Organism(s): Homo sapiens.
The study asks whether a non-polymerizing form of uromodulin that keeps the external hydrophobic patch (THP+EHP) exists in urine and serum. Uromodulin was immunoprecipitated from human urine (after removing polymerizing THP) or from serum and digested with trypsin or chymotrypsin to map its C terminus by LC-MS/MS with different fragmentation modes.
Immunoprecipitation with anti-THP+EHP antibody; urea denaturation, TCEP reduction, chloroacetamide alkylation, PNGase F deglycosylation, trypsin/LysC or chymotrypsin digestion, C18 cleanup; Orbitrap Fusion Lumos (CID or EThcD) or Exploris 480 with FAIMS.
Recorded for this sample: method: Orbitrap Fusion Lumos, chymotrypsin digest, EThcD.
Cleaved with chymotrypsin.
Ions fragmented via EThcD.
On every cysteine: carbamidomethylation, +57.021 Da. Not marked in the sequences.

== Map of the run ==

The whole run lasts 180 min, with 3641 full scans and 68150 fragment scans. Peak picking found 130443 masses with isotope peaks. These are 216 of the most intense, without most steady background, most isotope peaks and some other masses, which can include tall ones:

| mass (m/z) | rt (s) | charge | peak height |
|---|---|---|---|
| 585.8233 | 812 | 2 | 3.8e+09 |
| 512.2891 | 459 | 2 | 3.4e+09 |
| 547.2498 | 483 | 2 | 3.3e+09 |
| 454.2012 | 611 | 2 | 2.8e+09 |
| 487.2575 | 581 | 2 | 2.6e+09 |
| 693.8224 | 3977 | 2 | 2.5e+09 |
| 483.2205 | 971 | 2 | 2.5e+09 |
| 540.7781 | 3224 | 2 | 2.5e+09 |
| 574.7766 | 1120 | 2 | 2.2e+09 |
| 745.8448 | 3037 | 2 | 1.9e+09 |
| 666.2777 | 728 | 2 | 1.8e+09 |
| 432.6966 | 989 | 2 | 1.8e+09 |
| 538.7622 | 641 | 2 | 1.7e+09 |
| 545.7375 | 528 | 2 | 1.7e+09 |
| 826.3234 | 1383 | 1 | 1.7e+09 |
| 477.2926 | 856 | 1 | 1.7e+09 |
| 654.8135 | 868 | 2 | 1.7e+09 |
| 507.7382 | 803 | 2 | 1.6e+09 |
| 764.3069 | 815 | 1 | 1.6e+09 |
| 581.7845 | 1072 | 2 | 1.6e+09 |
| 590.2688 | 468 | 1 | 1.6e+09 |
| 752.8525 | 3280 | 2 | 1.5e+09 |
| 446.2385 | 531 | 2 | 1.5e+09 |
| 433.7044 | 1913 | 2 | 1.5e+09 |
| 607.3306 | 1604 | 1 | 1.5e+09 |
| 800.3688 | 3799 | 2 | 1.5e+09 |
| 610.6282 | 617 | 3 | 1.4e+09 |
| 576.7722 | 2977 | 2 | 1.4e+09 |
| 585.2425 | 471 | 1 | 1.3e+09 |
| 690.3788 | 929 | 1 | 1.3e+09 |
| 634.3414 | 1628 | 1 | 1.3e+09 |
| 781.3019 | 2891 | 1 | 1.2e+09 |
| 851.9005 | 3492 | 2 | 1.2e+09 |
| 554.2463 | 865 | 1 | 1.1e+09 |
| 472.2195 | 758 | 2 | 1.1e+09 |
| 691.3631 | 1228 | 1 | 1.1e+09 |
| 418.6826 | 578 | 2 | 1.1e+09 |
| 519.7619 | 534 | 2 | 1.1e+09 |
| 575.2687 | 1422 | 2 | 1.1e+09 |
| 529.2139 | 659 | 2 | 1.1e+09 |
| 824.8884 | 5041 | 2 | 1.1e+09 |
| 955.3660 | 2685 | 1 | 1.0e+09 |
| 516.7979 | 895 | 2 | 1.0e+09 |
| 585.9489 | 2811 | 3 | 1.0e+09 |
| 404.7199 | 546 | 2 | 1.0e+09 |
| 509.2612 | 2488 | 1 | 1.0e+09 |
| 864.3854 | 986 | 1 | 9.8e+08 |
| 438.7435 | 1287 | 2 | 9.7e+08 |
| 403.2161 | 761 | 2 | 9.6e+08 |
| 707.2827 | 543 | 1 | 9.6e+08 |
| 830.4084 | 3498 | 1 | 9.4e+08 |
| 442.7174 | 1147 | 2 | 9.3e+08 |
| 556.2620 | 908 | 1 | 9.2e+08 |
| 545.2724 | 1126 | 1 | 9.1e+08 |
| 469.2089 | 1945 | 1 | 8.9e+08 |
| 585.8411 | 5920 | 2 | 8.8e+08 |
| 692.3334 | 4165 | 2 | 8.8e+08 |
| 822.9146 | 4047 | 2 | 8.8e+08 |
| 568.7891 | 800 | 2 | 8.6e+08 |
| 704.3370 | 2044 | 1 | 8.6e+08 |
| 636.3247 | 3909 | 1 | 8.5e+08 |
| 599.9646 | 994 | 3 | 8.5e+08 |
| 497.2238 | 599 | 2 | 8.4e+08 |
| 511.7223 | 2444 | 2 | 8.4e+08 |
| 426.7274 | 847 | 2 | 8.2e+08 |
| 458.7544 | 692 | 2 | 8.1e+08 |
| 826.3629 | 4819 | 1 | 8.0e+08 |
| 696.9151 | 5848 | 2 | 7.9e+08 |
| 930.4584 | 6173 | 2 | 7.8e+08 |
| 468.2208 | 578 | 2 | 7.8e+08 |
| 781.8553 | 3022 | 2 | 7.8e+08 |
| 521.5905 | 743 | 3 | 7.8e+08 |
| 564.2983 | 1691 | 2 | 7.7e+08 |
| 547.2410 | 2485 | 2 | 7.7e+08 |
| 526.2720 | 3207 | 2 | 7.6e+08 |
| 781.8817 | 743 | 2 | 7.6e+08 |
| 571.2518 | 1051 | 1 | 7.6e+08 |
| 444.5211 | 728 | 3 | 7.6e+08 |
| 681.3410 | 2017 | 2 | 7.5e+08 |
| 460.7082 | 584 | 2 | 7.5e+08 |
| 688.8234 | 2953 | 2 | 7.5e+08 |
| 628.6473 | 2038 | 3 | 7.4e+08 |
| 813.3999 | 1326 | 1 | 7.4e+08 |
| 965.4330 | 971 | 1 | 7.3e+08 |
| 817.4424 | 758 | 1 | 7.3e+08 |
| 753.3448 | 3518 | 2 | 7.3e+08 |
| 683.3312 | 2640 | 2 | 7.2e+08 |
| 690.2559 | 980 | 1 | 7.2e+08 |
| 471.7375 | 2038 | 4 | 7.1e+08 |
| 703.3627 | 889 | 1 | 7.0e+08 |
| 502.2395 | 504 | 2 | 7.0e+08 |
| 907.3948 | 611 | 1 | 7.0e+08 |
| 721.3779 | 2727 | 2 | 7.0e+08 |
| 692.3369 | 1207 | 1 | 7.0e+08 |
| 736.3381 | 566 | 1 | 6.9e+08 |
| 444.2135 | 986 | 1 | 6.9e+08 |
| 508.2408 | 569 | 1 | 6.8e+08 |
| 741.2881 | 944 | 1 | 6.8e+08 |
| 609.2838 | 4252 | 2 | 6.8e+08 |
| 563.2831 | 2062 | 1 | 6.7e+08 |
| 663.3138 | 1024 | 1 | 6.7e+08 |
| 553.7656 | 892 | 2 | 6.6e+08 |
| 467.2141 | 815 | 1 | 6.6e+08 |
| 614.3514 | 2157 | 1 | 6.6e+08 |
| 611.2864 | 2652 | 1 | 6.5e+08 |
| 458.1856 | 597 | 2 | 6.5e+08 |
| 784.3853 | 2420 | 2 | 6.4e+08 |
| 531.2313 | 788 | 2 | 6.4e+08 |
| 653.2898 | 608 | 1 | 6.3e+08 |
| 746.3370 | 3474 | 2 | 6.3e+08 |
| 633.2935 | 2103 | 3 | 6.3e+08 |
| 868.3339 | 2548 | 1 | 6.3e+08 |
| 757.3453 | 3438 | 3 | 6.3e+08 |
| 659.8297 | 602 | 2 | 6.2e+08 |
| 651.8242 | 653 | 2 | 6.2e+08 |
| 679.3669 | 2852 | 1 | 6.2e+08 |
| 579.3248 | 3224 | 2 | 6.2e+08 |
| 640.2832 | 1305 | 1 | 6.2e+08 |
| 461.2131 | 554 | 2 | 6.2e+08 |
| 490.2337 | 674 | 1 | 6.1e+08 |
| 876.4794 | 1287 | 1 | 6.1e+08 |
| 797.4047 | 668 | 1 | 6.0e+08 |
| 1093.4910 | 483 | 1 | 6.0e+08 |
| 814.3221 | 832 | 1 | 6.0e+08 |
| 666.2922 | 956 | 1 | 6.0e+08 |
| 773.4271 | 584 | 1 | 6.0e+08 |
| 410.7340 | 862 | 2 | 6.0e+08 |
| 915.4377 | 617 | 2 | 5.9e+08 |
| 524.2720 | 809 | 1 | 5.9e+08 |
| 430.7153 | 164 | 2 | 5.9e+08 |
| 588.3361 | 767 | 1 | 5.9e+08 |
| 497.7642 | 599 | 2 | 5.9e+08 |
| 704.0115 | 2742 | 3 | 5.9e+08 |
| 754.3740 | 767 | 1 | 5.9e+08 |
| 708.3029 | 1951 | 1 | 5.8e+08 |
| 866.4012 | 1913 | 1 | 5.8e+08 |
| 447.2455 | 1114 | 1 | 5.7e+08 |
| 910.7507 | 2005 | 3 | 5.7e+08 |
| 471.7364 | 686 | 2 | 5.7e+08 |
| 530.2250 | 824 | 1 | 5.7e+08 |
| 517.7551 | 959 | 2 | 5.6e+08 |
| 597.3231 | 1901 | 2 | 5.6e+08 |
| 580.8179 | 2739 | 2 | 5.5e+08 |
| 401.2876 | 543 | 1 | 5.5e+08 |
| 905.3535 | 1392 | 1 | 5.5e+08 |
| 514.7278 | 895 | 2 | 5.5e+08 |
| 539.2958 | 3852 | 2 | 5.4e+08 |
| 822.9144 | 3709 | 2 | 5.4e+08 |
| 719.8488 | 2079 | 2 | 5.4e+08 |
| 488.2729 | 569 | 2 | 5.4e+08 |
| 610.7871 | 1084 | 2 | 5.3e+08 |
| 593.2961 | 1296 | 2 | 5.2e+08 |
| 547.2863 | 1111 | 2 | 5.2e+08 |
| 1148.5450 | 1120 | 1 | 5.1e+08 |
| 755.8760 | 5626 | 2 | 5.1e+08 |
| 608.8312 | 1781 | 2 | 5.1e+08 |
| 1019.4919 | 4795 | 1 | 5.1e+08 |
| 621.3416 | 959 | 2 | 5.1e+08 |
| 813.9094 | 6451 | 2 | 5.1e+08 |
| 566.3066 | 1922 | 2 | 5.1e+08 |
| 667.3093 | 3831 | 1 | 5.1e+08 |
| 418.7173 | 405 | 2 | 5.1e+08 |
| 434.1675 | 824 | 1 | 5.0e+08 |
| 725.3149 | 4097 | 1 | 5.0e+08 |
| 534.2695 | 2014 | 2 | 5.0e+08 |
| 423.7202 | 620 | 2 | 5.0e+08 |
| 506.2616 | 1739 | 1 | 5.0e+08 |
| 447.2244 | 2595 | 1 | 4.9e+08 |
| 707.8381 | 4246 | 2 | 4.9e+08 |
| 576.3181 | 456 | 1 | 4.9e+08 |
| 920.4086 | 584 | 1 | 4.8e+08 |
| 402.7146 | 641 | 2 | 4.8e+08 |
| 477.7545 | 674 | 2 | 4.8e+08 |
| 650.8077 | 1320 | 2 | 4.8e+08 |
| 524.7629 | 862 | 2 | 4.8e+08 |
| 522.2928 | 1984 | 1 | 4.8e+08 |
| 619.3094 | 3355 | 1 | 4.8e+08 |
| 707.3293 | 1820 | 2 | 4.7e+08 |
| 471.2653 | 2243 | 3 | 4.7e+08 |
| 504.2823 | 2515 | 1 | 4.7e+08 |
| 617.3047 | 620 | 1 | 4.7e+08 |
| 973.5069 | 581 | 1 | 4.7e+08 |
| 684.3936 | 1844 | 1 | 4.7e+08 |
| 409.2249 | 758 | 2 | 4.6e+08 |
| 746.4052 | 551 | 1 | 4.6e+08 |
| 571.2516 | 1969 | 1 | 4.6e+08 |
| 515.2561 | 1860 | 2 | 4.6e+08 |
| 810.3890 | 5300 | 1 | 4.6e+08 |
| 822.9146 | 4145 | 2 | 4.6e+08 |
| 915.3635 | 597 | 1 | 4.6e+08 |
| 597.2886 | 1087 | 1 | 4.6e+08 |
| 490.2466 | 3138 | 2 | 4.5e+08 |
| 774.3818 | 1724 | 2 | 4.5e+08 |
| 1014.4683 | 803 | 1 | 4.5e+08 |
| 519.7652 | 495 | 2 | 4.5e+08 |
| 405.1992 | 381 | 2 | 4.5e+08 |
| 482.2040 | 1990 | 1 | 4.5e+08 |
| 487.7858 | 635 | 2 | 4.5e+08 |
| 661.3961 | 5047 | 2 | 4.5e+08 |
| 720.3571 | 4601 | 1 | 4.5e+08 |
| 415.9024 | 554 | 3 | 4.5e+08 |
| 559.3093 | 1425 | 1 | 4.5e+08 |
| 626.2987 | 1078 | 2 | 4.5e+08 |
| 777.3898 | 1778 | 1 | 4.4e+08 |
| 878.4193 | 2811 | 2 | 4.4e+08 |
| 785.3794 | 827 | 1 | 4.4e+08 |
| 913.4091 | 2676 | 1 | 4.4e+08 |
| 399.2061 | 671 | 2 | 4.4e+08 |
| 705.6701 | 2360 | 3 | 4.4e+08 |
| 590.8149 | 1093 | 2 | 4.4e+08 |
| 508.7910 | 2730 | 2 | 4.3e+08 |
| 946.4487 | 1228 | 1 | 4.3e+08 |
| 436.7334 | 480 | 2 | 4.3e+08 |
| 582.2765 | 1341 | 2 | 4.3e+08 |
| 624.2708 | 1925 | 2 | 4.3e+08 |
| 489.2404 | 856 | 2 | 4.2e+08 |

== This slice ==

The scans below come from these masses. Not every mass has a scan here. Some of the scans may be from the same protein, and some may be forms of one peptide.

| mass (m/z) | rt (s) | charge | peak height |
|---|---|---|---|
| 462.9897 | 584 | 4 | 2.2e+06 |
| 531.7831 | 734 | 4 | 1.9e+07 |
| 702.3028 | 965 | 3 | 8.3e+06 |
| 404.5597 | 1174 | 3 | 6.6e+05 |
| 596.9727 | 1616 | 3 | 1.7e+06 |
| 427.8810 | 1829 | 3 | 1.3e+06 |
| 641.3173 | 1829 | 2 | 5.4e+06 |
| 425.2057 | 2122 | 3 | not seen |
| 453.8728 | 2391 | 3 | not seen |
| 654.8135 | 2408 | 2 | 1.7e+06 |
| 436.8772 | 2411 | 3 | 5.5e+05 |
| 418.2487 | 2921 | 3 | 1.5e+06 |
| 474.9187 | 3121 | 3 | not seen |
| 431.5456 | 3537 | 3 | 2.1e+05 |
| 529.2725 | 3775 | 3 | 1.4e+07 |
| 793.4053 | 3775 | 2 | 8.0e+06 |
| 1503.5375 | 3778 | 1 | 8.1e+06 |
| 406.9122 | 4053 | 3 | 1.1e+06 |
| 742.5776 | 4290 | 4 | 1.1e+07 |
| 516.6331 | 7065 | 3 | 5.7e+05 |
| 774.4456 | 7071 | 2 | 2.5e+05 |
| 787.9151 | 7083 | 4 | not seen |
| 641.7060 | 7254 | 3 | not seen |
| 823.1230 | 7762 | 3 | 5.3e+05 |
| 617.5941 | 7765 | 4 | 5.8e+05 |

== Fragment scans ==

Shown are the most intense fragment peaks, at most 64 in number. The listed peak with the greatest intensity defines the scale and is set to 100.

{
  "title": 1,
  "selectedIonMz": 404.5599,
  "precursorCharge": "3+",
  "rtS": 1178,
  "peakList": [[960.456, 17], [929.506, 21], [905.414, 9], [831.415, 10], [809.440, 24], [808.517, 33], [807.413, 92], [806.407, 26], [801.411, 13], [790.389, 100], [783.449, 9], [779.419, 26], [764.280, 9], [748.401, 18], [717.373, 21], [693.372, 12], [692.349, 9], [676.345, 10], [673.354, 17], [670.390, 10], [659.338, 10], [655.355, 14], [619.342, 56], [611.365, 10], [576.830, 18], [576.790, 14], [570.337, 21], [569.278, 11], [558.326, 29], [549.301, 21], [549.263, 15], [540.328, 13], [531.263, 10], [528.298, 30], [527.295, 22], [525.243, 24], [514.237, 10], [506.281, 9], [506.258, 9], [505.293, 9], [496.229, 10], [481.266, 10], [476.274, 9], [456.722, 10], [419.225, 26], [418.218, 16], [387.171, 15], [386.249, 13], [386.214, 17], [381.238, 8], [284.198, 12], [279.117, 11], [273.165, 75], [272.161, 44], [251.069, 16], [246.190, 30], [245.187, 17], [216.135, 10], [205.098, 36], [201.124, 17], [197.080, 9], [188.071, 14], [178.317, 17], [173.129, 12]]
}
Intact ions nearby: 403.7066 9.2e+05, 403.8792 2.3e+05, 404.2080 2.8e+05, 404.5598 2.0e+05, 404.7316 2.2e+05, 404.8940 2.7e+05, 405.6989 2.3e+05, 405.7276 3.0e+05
Marked peaks:
506.281: y10 2+
540.328: z6
655.355: z7
783.449: z8
201.124: b2
558.326: c5
673.354: c6
801.411: c8
929.506: c9
549.301: c11 2+
173.129: a2
Call: TVDPKDAGKAPL (very likely)
Source protein: Filamin-B (FLNB, O75369)

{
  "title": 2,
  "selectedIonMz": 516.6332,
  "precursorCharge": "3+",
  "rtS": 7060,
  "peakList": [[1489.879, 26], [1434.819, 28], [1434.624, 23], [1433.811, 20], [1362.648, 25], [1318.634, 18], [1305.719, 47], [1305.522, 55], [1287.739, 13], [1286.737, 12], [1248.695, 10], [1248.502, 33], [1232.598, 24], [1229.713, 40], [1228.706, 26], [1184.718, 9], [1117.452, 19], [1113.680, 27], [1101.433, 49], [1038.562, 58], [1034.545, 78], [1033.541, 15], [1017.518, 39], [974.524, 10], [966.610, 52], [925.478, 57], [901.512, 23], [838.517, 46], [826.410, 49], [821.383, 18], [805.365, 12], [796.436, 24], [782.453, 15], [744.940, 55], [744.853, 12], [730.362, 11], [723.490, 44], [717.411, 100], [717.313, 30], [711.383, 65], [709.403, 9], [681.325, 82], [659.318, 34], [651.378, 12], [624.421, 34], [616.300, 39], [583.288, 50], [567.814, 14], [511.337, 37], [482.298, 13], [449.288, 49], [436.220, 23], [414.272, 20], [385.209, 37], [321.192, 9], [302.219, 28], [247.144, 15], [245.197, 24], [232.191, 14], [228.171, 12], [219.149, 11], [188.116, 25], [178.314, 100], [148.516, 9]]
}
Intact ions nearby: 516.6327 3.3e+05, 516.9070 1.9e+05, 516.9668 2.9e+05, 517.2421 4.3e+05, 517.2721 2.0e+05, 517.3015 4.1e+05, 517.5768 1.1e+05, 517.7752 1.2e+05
Marked peaks:
414.272: y4
651.378: y12 2+
511.337: z5
624.421: z6
723.490: z7
838.517: z8
966.610: z9
1113.680: z10
1228.706: z11
247.144: b2
567.814: b10 2+
321.192: c3
436.220: c4
583.288: c5
711.383: c6
826.410: c7
925.478: c8
1038.562: c9
1248.695: c11
1305.719: c12
1433.811: c13
717.411: c13 2+
1229.713: z11+H
1286.737: z12+H
219.149: a2
1287.739: z12+H M+1
1434.819: c13 M+1
Call: VFGDFKDVLIPGKL (near certain)
Source protein: Endoplasmic reticulum resident protein 44 (ERP44, Q9BS26)

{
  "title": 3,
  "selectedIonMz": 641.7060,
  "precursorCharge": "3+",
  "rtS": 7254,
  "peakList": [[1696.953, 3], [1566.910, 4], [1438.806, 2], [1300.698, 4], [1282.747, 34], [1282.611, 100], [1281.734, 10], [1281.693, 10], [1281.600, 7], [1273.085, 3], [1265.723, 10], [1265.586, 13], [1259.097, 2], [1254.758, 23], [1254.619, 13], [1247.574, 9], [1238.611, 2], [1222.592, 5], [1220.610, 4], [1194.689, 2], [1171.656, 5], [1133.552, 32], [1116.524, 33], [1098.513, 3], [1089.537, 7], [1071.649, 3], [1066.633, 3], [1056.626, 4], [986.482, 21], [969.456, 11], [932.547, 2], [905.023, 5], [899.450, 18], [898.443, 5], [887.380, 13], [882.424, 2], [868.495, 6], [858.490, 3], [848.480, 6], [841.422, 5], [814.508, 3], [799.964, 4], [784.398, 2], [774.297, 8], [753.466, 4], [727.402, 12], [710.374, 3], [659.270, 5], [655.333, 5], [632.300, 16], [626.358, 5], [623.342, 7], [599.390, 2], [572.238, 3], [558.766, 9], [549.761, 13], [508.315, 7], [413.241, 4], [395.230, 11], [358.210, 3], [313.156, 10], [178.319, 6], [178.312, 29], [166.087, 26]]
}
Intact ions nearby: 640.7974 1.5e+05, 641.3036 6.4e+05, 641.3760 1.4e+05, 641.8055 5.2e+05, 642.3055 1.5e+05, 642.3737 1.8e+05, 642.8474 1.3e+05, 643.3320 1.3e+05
Marked peaks:
753.466: z7
868.495: z8
1066.633: z10
1194.689: z11
1438.806: z13
1566.910: z14
358.210: c4
599.390: c6
858.490: c8
1056.626: c10
1171.656: c11
1300.698: c12
848.480: c16 2+
905.023: c17 2+
Call: VPSGKIMQVVDEKLPGLL (very likely)
Source protein: Acid ceramidase (ASAH1, Q13510)

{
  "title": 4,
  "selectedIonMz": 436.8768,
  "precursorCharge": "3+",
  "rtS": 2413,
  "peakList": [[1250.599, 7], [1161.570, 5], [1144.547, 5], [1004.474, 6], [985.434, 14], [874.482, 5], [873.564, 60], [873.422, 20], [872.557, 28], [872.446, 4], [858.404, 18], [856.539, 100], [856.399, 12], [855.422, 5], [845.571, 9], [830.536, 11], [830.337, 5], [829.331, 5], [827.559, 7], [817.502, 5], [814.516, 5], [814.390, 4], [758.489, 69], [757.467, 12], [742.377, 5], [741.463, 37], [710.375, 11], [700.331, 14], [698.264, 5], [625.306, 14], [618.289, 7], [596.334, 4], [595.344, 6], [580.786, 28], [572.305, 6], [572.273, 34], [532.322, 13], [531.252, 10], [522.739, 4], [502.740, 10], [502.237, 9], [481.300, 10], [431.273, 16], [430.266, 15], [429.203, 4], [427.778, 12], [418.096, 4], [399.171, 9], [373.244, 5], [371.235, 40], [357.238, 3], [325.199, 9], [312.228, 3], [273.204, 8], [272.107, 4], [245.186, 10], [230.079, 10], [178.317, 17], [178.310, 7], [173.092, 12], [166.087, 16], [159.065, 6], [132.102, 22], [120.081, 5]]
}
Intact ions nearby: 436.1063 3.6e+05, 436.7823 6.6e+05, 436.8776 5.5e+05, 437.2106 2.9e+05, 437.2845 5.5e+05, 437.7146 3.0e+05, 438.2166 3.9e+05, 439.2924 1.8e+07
Marked peaks:
166.087: y1
829.331: z7
985.434: z8
522.739: b9 2+
572.273: b10 2+
325.199: c3
481.300: c4
595.344: c5
742.377: c6
429.203: c7 2+
1004.474: c8
502.740: c8 2+
531.252: c9 2+
580.786: c10 2+
830.337: z7+H
856.399: c7-H
120.081: immonium F
Call: IHGRNM(+15.99)DFGVF (near certain)
Source protein: Acid ceramidase (ASAH1, Q13510)

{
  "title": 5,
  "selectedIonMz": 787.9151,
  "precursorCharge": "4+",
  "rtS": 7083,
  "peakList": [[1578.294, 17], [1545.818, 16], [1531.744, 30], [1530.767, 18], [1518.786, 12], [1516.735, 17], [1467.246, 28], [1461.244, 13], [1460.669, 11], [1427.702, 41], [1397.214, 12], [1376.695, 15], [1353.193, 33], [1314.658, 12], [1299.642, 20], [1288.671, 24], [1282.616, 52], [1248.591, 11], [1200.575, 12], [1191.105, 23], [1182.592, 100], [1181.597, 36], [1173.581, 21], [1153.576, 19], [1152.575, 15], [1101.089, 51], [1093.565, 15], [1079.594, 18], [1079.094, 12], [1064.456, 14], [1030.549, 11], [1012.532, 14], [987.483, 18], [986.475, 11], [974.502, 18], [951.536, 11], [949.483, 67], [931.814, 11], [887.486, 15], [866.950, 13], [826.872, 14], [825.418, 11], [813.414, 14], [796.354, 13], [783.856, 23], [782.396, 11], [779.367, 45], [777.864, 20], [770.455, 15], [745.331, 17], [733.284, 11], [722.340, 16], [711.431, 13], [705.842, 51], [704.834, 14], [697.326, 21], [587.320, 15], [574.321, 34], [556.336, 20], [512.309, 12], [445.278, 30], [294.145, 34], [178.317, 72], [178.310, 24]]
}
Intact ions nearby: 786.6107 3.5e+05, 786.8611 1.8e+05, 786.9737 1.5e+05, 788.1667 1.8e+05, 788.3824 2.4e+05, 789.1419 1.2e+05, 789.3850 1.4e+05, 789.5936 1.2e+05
Marked peaks:
770.455: z8
887.486: z19 2+
951.536: z20 2+
1101.089: z23 2+
1288.671: z26 2+
1353.193: z27 2+
1467.246: z29 2+
1153.576: b22 2+
445.278: c4
574.321: c5
949.483: c8
1248.591: c11
1376.695: c12
866.950: c16 2+
1397.214: c27 2+
931.814: c27 3+
1461.244: c29 2+
974.502: c29 3+
1173.581: b23-NH3 2+
Call: KADIEMPFDPSKVVASGPGLEHGKVGEAGLL (very likely)
Source protein: Filamin-B (FLNB, O75369)

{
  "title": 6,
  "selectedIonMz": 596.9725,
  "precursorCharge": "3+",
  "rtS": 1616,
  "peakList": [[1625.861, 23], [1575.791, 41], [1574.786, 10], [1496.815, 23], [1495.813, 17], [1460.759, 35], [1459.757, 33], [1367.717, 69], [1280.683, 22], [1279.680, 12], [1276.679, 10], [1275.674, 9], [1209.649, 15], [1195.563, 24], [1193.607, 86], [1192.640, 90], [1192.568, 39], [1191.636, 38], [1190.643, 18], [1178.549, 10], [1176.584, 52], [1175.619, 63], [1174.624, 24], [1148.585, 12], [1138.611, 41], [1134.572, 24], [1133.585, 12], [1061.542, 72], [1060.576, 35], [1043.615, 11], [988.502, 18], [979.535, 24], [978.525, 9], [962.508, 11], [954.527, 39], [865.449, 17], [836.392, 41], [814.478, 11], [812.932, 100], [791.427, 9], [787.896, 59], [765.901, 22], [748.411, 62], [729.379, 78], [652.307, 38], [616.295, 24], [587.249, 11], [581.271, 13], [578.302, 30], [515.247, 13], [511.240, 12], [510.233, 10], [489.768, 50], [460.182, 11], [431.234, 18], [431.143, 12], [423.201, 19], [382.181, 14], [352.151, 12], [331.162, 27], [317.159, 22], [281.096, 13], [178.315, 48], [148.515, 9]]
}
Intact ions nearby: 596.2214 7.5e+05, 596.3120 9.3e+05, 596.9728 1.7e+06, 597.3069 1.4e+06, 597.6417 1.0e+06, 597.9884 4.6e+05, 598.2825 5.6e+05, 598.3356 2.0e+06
Marked peaks:
1190.643: y11
423.201: z3
510.233: z4
581.271: z5
652.307: z6
836.392: z8
1061.542: z10
1174.624: z11
1275.674: z12
1459.757: z14
1574.786: z15
787.896: z15 2+
331.162: c3
515.247: c5
616.295: c6
729.379: c7
954.527: c9
1138.611: c11
1209.649: c12
1280.683: c13
1367.717: c14
1495.813: c15
748.411: c15 2+
812.932: c16 2+
511.240: z4+H
1276.679: z12+H
1460.759: z14+H
1575.791: z15+H
1279.680: c13-H
1496.815: c15 M+1
Call: TPDSPTIKPSPAASKEY (near certain)
Source protein: Thioredoxin-dependent peroxide reductase, mitochondrial (PRDX3, P30048)

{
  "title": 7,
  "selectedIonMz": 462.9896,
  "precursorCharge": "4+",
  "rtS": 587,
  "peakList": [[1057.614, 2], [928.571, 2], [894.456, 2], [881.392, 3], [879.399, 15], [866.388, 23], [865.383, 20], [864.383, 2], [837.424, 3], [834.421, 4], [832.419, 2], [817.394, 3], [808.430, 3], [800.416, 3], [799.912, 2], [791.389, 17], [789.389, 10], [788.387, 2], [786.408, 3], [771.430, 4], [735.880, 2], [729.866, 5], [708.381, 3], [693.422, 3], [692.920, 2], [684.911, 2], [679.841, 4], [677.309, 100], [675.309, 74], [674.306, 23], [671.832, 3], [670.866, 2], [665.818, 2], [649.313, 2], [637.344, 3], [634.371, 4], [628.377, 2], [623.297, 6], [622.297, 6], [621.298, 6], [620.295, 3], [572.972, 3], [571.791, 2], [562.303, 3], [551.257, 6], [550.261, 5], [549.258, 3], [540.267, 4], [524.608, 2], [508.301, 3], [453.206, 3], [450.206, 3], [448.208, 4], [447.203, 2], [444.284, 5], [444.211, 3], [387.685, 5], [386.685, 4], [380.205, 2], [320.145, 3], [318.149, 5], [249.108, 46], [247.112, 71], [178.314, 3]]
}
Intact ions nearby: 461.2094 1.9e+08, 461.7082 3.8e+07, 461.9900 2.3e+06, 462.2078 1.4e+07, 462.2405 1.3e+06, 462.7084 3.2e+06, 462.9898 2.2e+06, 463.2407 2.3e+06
Marked peaks:
679.841: y11 2+
634.371: z5
771.430: z6
571.791: z9 2+
671.832: z11 2+
735.880: z12 2+
799.912: z13 2+
380.205: c3
508.301: c4
637.344: c5
708.381: c6
837.424: c7
540.267: c9 2+
665.818: c11 2+
444.211: c11 3+
729.866: c12 2+
786.408: c13 2+
524.608: c13 3+
562.303: c14 3+
800.416: z13 2+ M+1
Call: HPQKEAENQHNKILY (very likely)
Source protein: Beta-1,4-glucuronyltransferase 1 (B4GAT1, O43505)

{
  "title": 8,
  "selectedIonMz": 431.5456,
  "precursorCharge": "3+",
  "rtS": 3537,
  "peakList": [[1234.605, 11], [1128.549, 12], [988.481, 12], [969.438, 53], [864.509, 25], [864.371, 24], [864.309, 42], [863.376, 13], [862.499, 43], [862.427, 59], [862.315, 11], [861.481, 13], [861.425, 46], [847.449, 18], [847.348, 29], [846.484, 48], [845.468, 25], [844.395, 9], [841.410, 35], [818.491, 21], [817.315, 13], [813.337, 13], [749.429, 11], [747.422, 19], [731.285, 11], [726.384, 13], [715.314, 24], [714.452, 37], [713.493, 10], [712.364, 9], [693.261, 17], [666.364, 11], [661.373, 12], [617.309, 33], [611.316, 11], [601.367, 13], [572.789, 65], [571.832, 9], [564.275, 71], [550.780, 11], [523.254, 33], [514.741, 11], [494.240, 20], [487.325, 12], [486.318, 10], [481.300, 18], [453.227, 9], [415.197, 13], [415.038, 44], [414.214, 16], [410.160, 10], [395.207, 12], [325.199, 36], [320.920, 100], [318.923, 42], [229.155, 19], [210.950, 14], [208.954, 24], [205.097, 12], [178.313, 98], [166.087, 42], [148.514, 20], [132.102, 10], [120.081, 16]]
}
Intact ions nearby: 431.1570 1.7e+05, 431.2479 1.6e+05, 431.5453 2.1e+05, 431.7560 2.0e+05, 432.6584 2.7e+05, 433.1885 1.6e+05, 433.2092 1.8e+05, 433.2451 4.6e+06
Against scan 4, the neutral mass is about 15.99 Da lighter. Shared peaks include scan 4's c3, c4 and y1. Shifted by that mass, divided by the ion's charge: that scan's b9 2+ to 514.741, b10 2+ to 564.275, c6 to 726.384, c8 to 988.481, c9 2+ to 523.254.
Marked peaks:
166.087: y1
715.314: y6
453.227: z4
813.337: z7
969.438: z8
514.741: b9 2+
564.275: b10 2+
325.199: c3
481.300: c4
726.384: c6
841.410: c7
988.481: c8
523.254: c9 2+
572.789: c10 2+
120.081: immonium F
Call: IHGRNMDFGVF (near certain)
Source protein: Acid ceramidase (ASAH1, Q13510)

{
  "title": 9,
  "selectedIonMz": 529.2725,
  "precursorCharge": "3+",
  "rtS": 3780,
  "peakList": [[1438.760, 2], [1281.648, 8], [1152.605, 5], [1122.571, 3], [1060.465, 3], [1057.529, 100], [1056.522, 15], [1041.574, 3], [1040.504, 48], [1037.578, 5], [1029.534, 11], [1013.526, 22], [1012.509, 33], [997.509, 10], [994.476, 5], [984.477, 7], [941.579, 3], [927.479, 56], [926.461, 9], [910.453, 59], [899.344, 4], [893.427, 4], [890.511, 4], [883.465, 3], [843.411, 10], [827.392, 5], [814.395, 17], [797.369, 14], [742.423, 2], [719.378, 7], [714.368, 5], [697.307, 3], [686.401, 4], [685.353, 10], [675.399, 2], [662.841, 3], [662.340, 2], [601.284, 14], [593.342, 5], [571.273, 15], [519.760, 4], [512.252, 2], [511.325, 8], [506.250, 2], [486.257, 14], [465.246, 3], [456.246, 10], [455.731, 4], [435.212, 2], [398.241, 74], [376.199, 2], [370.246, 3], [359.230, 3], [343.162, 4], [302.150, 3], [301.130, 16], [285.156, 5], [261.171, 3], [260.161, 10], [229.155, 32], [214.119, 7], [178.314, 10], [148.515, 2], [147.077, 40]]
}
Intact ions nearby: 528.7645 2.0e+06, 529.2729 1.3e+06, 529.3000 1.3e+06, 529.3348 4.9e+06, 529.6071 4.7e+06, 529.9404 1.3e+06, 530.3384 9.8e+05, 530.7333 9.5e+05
Marked peaks:
662.340: y12 2+
435.212: z3
697.307: z5
994.476: z8
1122.571: z9
465.246: c5
593.342: c6
890.511: c9
1037.578: c10
1152.605: c11
1281.648: c12
719.378: c13 2+
662.841: y12 2+ M+1
Call: YVAGGKVPTFDERF (very likely)
Source protein: Beta-1,4-glucuronyltransferase 1 (B4GAT1, O43505)

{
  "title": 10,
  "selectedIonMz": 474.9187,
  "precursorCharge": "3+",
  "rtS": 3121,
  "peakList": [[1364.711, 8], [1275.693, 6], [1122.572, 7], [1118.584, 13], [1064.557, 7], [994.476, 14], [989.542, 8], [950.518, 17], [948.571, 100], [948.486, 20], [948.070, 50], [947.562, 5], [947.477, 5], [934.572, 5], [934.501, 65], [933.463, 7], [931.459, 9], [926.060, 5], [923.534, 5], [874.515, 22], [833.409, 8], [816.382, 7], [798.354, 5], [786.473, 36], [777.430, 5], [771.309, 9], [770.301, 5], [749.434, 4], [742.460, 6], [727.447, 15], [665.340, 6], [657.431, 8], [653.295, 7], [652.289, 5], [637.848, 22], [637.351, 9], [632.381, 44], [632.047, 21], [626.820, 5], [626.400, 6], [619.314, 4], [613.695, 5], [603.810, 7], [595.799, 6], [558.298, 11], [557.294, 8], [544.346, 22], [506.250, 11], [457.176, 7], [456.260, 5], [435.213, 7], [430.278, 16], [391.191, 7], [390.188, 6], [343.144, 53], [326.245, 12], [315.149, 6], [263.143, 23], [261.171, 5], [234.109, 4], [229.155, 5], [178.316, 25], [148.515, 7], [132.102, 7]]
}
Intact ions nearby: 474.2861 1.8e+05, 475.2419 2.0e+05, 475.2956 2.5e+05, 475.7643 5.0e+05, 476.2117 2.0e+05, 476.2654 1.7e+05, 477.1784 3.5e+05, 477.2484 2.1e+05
Against scan 9, the neutral mass is about 163.06 Da lighter. The peaks in common include scan 9's z3, z8 and z9. Shifted by that mass: that scan's c6 to 430.278 (c5 here), c9 to 727.447 (c8 here), c10 to 874.515 (c9 here), c11 to 989.542 (c10 here), c12 to 1118.584 (c11 here).
Marked peaks:
626.820: y11 2+
435.213: z3
798.354: z6
994.476: z8
1122.572: z9
430.278: c5
626.400: c7
727.447: c8
874.515: c9
989.542: c10
1118.584: c11
637.848: c12 2+
Call: VAGGKVPTFDERF (near certain)
Source protein: Beta-1,4-glucuronyltransferase 1 (B4GAT1, O43505)

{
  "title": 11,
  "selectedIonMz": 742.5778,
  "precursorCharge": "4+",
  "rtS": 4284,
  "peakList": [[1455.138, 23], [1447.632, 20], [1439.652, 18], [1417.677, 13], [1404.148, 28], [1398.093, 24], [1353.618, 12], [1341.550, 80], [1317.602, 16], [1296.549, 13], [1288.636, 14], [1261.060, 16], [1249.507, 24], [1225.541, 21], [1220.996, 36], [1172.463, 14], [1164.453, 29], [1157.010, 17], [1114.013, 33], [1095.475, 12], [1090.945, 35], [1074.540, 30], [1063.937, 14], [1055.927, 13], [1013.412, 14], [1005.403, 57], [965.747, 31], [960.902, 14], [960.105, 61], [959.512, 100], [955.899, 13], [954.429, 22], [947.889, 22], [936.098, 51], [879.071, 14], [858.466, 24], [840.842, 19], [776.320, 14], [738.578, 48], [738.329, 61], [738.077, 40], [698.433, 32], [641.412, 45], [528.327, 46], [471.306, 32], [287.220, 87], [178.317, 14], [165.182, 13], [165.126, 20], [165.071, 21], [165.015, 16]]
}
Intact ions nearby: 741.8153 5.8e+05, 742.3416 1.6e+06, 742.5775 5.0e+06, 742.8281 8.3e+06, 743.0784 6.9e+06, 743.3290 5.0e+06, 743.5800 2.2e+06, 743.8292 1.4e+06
Marked peaks: none
Call: no peptide assigned

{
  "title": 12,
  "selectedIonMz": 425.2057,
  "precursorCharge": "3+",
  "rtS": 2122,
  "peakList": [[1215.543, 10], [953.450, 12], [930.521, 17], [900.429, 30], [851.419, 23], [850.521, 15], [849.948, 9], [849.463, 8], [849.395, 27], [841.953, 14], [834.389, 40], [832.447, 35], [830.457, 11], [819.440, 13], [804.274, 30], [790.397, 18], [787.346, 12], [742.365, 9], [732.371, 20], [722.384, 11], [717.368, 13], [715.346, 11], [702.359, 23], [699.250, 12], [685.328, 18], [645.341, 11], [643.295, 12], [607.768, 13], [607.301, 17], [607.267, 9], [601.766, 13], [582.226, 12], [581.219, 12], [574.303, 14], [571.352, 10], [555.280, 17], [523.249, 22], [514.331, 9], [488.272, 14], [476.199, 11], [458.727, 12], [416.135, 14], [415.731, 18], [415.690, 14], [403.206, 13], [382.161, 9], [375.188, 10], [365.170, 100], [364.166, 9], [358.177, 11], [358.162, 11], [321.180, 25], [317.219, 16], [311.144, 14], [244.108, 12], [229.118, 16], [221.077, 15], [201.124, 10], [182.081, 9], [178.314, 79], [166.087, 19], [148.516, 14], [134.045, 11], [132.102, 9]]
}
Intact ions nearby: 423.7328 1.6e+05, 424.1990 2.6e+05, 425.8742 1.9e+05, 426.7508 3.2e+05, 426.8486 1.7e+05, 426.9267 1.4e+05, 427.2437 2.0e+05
Marked peaks:
182.081: y1
458.727: y7 2+
523.249: y8 2+
787.346: z6
900.429: z7
229.118: b2
358.162: b3
375.188: c3
488.272: c4
722.384: c6
953.450: c8
555.280: c9 2+
201.124: a2
Call: DLELHPACRY (near certain)
Source protein: Procollagen C-endopeptidase enhancer 1 (PCOLCE, Q15113)

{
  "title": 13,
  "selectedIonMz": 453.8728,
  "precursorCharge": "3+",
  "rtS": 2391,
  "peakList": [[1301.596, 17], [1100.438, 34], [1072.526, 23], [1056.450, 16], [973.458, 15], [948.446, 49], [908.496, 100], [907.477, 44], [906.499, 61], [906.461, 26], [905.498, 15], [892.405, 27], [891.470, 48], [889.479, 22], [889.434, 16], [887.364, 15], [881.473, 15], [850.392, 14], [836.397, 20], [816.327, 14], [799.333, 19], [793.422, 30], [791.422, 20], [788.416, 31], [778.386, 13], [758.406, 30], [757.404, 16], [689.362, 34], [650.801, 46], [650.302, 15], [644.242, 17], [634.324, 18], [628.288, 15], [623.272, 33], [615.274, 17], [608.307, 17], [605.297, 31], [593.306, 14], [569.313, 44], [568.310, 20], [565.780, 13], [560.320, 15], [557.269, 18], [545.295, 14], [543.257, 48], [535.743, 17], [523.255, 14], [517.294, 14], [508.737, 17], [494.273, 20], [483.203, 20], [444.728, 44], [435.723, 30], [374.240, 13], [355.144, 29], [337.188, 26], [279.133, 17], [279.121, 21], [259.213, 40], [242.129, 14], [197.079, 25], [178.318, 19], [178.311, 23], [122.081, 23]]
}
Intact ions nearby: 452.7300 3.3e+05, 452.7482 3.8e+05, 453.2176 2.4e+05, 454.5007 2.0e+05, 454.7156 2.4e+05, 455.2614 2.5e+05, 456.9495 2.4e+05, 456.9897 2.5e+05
Marked peaks:
508.737: y8 2+
816.327: z6
887.364: z7
557.269: z9 2+
545.295: c5
788.416: c7
948.446: c8
543.257: c9 2+
623.272: c10 2+
Call: DDLLAKDCHCI (very likely)
Source protein: Growth/differentiation factor 15 (GDF15, Q99988)

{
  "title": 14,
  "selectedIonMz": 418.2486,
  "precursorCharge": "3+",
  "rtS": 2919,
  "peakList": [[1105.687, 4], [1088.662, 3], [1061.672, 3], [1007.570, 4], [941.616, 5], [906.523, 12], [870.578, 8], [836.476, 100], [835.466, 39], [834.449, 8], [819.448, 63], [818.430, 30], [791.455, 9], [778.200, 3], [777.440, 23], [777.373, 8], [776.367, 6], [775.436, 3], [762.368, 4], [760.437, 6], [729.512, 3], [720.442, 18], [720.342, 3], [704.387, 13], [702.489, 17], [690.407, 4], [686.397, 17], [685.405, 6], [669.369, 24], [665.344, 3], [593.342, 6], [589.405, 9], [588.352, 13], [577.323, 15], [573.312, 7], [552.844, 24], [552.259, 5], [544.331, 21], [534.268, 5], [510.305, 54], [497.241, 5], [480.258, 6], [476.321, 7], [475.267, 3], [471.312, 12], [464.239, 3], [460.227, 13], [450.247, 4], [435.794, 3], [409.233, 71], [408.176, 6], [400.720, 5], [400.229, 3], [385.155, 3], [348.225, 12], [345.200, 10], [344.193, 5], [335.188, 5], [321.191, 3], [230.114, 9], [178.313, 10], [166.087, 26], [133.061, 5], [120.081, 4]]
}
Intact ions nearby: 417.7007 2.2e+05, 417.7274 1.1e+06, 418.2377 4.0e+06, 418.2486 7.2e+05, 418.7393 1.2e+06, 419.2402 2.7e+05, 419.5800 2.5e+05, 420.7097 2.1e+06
Marked peaks:
166.087: y1
497.241: y4
552.259: z5
665.344: z6
906.523: z8
1007.570: z9
544.331: b10 2+
348.225: c3
476.321: c4
589.405: c5
702.489: c6
870.578: c8
435.794: c8 2+
941.616: c9
471.312: c9 2+
552.844: c10 2+
120.081: immonium F
Call: TKTKILAPAYF (near certain)
Source protein: Acid ceramidase (ASAH1, Q13510)

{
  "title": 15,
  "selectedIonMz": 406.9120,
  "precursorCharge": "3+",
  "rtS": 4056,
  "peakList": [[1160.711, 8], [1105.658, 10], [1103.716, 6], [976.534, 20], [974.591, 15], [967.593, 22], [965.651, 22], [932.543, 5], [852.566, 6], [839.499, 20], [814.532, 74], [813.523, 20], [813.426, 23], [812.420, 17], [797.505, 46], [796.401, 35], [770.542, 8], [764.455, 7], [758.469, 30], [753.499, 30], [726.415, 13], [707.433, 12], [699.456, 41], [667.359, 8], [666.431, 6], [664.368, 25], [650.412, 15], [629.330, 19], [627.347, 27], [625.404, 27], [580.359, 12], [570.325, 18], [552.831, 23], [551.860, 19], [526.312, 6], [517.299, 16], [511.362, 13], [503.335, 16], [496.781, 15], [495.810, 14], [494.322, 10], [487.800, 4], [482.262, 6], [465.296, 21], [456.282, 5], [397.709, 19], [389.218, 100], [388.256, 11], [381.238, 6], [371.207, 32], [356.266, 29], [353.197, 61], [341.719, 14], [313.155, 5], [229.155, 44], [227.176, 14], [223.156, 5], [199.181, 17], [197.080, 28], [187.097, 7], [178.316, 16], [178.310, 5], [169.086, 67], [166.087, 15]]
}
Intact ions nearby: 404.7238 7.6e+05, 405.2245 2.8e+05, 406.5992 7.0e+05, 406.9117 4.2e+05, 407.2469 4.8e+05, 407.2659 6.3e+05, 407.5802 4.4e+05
Marked peaks:
666.431: y6
496.781: y9 2+
381.238: z3
494.322: z4
650.412: z6
764.455: z7
976.534: z9
227.176: b2
456.282: c4
570.325: c5
627.347: c6
726.415: c7
839.499: c8
967.593: c9
552.831: c10 2+
199.181: a2
Call: IIDPNGVIKHL (near certain)
Source protein: Thioredoxin-dependent peroxide reductase, mitochondrial (PRDX3, P30048)

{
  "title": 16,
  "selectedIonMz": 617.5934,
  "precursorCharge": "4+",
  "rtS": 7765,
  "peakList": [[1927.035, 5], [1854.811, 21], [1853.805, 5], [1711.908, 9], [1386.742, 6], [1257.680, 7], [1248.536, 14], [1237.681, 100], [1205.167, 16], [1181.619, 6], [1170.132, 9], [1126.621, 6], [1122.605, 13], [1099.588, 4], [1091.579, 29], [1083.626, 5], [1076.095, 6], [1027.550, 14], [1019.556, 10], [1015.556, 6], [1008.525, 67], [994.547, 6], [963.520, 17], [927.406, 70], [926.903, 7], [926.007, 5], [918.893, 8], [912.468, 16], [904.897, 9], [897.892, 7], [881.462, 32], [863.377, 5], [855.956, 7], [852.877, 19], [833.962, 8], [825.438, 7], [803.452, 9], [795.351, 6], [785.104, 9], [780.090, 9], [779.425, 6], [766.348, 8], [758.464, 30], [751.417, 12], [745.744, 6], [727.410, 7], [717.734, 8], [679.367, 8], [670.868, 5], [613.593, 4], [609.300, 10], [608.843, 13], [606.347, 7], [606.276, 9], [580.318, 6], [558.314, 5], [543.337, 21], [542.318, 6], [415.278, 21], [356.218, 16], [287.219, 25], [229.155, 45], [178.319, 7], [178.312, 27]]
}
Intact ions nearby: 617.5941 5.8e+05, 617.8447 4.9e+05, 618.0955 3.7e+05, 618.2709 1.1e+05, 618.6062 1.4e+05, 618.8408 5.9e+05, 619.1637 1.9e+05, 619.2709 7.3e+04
Marked peaks:
1099.588: y19 2+
1015.556: z9
1257.680: z11
855.956: z15 2+
963.520: z17 2+
1027.550: z18 2+
1091.579: z19 2+
780.090: z20 3+
745.744: b19 3+
779.425: b20 3+
287.219: c2
415.278: c3
543.337: c4
758.464: c6
1083.626: c9
542.318: c9 2+
606.347: c10 2+
670.868: c11 2+
727.410: c12 2+
1019.556: c17 2+
1076.095: c18 2+
717.734: c18 3+
1126.621: c19 2+
751.417: c19 3+
785.104: c20 3+
558.314: y5-H2O
1386.742: z12+H
1711.908: z15+H
1927.035: z17+H
Call: IRQQKSDPIQEIRDLAEITTL (near certain)
Source protein: Endoplasmic reticulum resident protein 44 (ERP44, Q9BS26)

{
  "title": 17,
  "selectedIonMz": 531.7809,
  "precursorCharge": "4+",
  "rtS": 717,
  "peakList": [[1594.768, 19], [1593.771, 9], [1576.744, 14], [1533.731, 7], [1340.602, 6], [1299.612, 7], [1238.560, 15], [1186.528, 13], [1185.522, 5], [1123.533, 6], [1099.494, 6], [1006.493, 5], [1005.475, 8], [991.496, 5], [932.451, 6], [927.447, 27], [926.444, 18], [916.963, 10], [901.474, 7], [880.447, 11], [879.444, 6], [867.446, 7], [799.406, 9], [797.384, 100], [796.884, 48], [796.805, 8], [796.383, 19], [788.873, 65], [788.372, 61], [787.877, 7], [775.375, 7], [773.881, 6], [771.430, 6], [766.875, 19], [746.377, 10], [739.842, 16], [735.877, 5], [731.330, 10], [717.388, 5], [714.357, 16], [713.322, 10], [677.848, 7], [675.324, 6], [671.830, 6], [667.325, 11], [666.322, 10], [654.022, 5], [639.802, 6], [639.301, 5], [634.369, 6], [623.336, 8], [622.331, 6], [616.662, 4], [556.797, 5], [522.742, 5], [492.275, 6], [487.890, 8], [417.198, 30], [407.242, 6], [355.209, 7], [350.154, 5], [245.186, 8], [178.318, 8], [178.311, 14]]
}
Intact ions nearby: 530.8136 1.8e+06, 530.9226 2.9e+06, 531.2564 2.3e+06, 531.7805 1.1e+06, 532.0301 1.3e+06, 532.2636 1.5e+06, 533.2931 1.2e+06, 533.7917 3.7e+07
Relative to scan 7, this peptide measures about 275.17 Da heavier. The peaks in common include that scan's z5, z6, z11 2+ and z12 2+. Shifted by that mass, divided by the ion's charge: scan 7's c9 2+ to 677.848 (c11 2+ here), c12 2+ to 867.446 (c14 2+ here), c14 3+ to 654.022 (c16 3+ here).
Marked peaks:
634.369: z5
771.430: z6
671.830: z11 2+
735.877: z12 2+
916.963: z15 2+
492.275: c8 2+
556.797: c9 2+
677.848: c11 2+
746.377: c12 2+
867.446: c14 2+
654.022: c16 3+
799.406: y13-NH3 2+
Call: KFHPQKEAENQHNKILY (very likely)
Source protein: Beta-1,4-glucuronyltransferase 1 (B4GAT1, O43505)

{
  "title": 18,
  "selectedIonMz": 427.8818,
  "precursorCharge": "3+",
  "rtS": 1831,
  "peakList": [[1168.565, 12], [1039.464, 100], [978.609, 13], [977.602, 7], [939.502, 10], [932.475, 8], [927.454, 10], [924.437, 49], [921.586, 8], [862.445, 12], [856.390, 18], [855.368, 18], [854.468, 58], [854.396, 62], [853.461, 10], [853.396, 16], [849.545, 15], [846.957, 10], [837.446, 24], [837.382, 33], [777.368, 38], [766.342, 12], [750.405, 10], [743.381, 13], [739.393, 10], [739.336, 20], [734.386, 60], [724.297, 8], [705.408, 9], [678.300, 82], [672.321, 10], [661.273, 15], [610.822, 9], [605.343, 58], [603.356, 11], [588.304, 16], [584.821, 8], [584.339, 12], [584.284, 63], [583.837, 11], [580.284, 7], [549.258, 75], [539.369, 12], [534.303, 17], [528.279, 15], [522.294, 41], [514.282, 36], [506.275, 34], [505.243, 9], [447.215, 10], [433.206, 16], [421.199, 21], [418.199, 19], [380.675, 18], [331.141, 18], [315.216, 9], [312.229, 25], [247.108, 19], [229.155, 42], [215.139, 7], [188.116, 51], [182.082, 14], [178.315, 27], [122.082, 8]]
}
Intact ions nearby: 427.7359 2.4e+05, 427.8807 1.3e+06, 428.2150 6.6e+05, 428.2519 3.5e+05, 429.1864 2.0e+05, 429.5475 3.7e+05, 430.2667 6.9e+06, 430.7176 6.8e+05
Marked peaks:
188.116: y3 2+
522.294: y4
750.405: y6
506.275: z4
605.343: z5
734.386: z6
862.445: z7
661.273: b5
331.141: b5 2+
380.675: b6 2+
421.199: c3
549.258: c4
678.300: c5
777.368: c6
924.437: c7
1039.464: c8
584.284: c9 2+
603.356: y5-H2O
Call: RSCQEVFDKL (near certain)
Source protein: Beta-1,4-glucuronyltransferase 1 (B4GAT1, O43505)

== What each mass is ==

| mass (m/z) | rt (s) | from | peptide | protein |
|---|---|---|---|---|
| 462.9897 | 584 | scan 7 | HPQKEAENQHNKILY | B4GAT1 |
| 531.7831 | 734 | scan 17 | KFHPQKEAENQHNKILY | B4GAT1 |
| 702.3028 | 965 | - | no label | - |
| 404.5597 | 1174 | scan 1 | TVDPKDAGKAPL | FLNB |
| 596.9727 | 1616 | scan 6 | TPDSPTIKPSPAASKEY | PRDX3 |
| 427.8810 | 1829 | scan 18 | RSCQEVFDKL | B4GAT1 |
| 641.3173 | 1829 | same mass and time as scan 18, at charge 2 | RSCQEVFDKL | B4GAT1 |
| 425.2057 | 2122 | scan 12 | DLELHPACRY | PCOLCE |
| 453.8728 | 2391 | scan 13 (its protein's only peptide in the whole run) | DDLLAKDCHCI | GDF15 (rests on one peptide) |
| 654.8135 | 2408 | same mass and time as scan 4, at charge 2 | IHGRNM(+15.99)DFGVF | ASAH1 |
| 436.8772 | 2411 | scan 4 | IHGRNM(+15.99)DFGVF | ASAH1 |
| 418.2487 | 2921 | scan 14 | TKTKILAPAYF | ASAH1 |
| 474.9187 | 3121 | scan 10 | VAGGKVPTFDERF | B4GAT1 |
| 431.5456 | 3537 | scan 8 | IHGRNMDFGVF | ASAH1 |
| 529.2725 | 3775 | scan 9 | YVAGGKVPTFDERF | B4GAT1 |
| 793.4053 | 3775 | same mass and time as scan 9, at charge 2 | YVAGGKVPTFDERF | B4GAT1 |
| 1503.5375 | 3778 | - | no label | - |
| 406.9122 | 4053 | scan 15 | IIDPNGVIKHL | PRDX3 |
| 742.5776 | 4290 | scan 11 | no label | - |
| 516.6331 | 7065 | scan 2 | VFGDFKDVLIPGKL | ERP44 |
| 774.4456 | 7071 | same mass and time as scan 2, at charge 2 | VFGDFKDVLIPGKL | ERP44 |
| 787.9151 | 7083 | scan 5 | KADIEMPFDPSKVVASGPGLEHGKVGEAGLL | FLNB |
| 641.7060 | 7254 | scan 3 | VPSGKIMQVVDEKLPGLL | ASAH1 |
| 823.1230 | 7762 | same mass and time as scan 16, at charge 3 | IRQQKSDPIQEIRDLAEITTL | ERP44 |
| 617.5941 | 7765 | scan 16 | IRQQKSDPIQEIRDLAEITTL | ERP44 |

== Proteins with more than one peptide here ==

- Scans 1 and 5: 2 peptides of Filamin-B (FLNB, O75369). These scans cover residues 669-680 and 1124-1154 of its 2602 residues.
- Scans 2 and 16: 2 peptides of Endoplasmic reticulum resident protein 44 (ERP44, Q9BS26). These scans cover residues 136-156 and 331-344 of its 406 residues.
- Scans 3, 4, 8 and 14: 3 peptides of Acid ceramidase (ASAH1, Q13510). These scans cover residues 88-105, 156-166 and 271-281 of its 395 residues.
- Scans 6 and 15: 2 peptides of Thioredoxin-dependent peroxide reductase, mitochondrial (PRDX3, P30048). These scans cover residues 188-198 and 234-250 of its 256 residues.
- Scans 7, 9, 10, 17 and 18: 5 peptides of Beta-1,4-glucuronyltransferase 1 (B4GAT1, O43505). These scans cover residues 180-189, 329-342 and 381-397 of its 415 residues.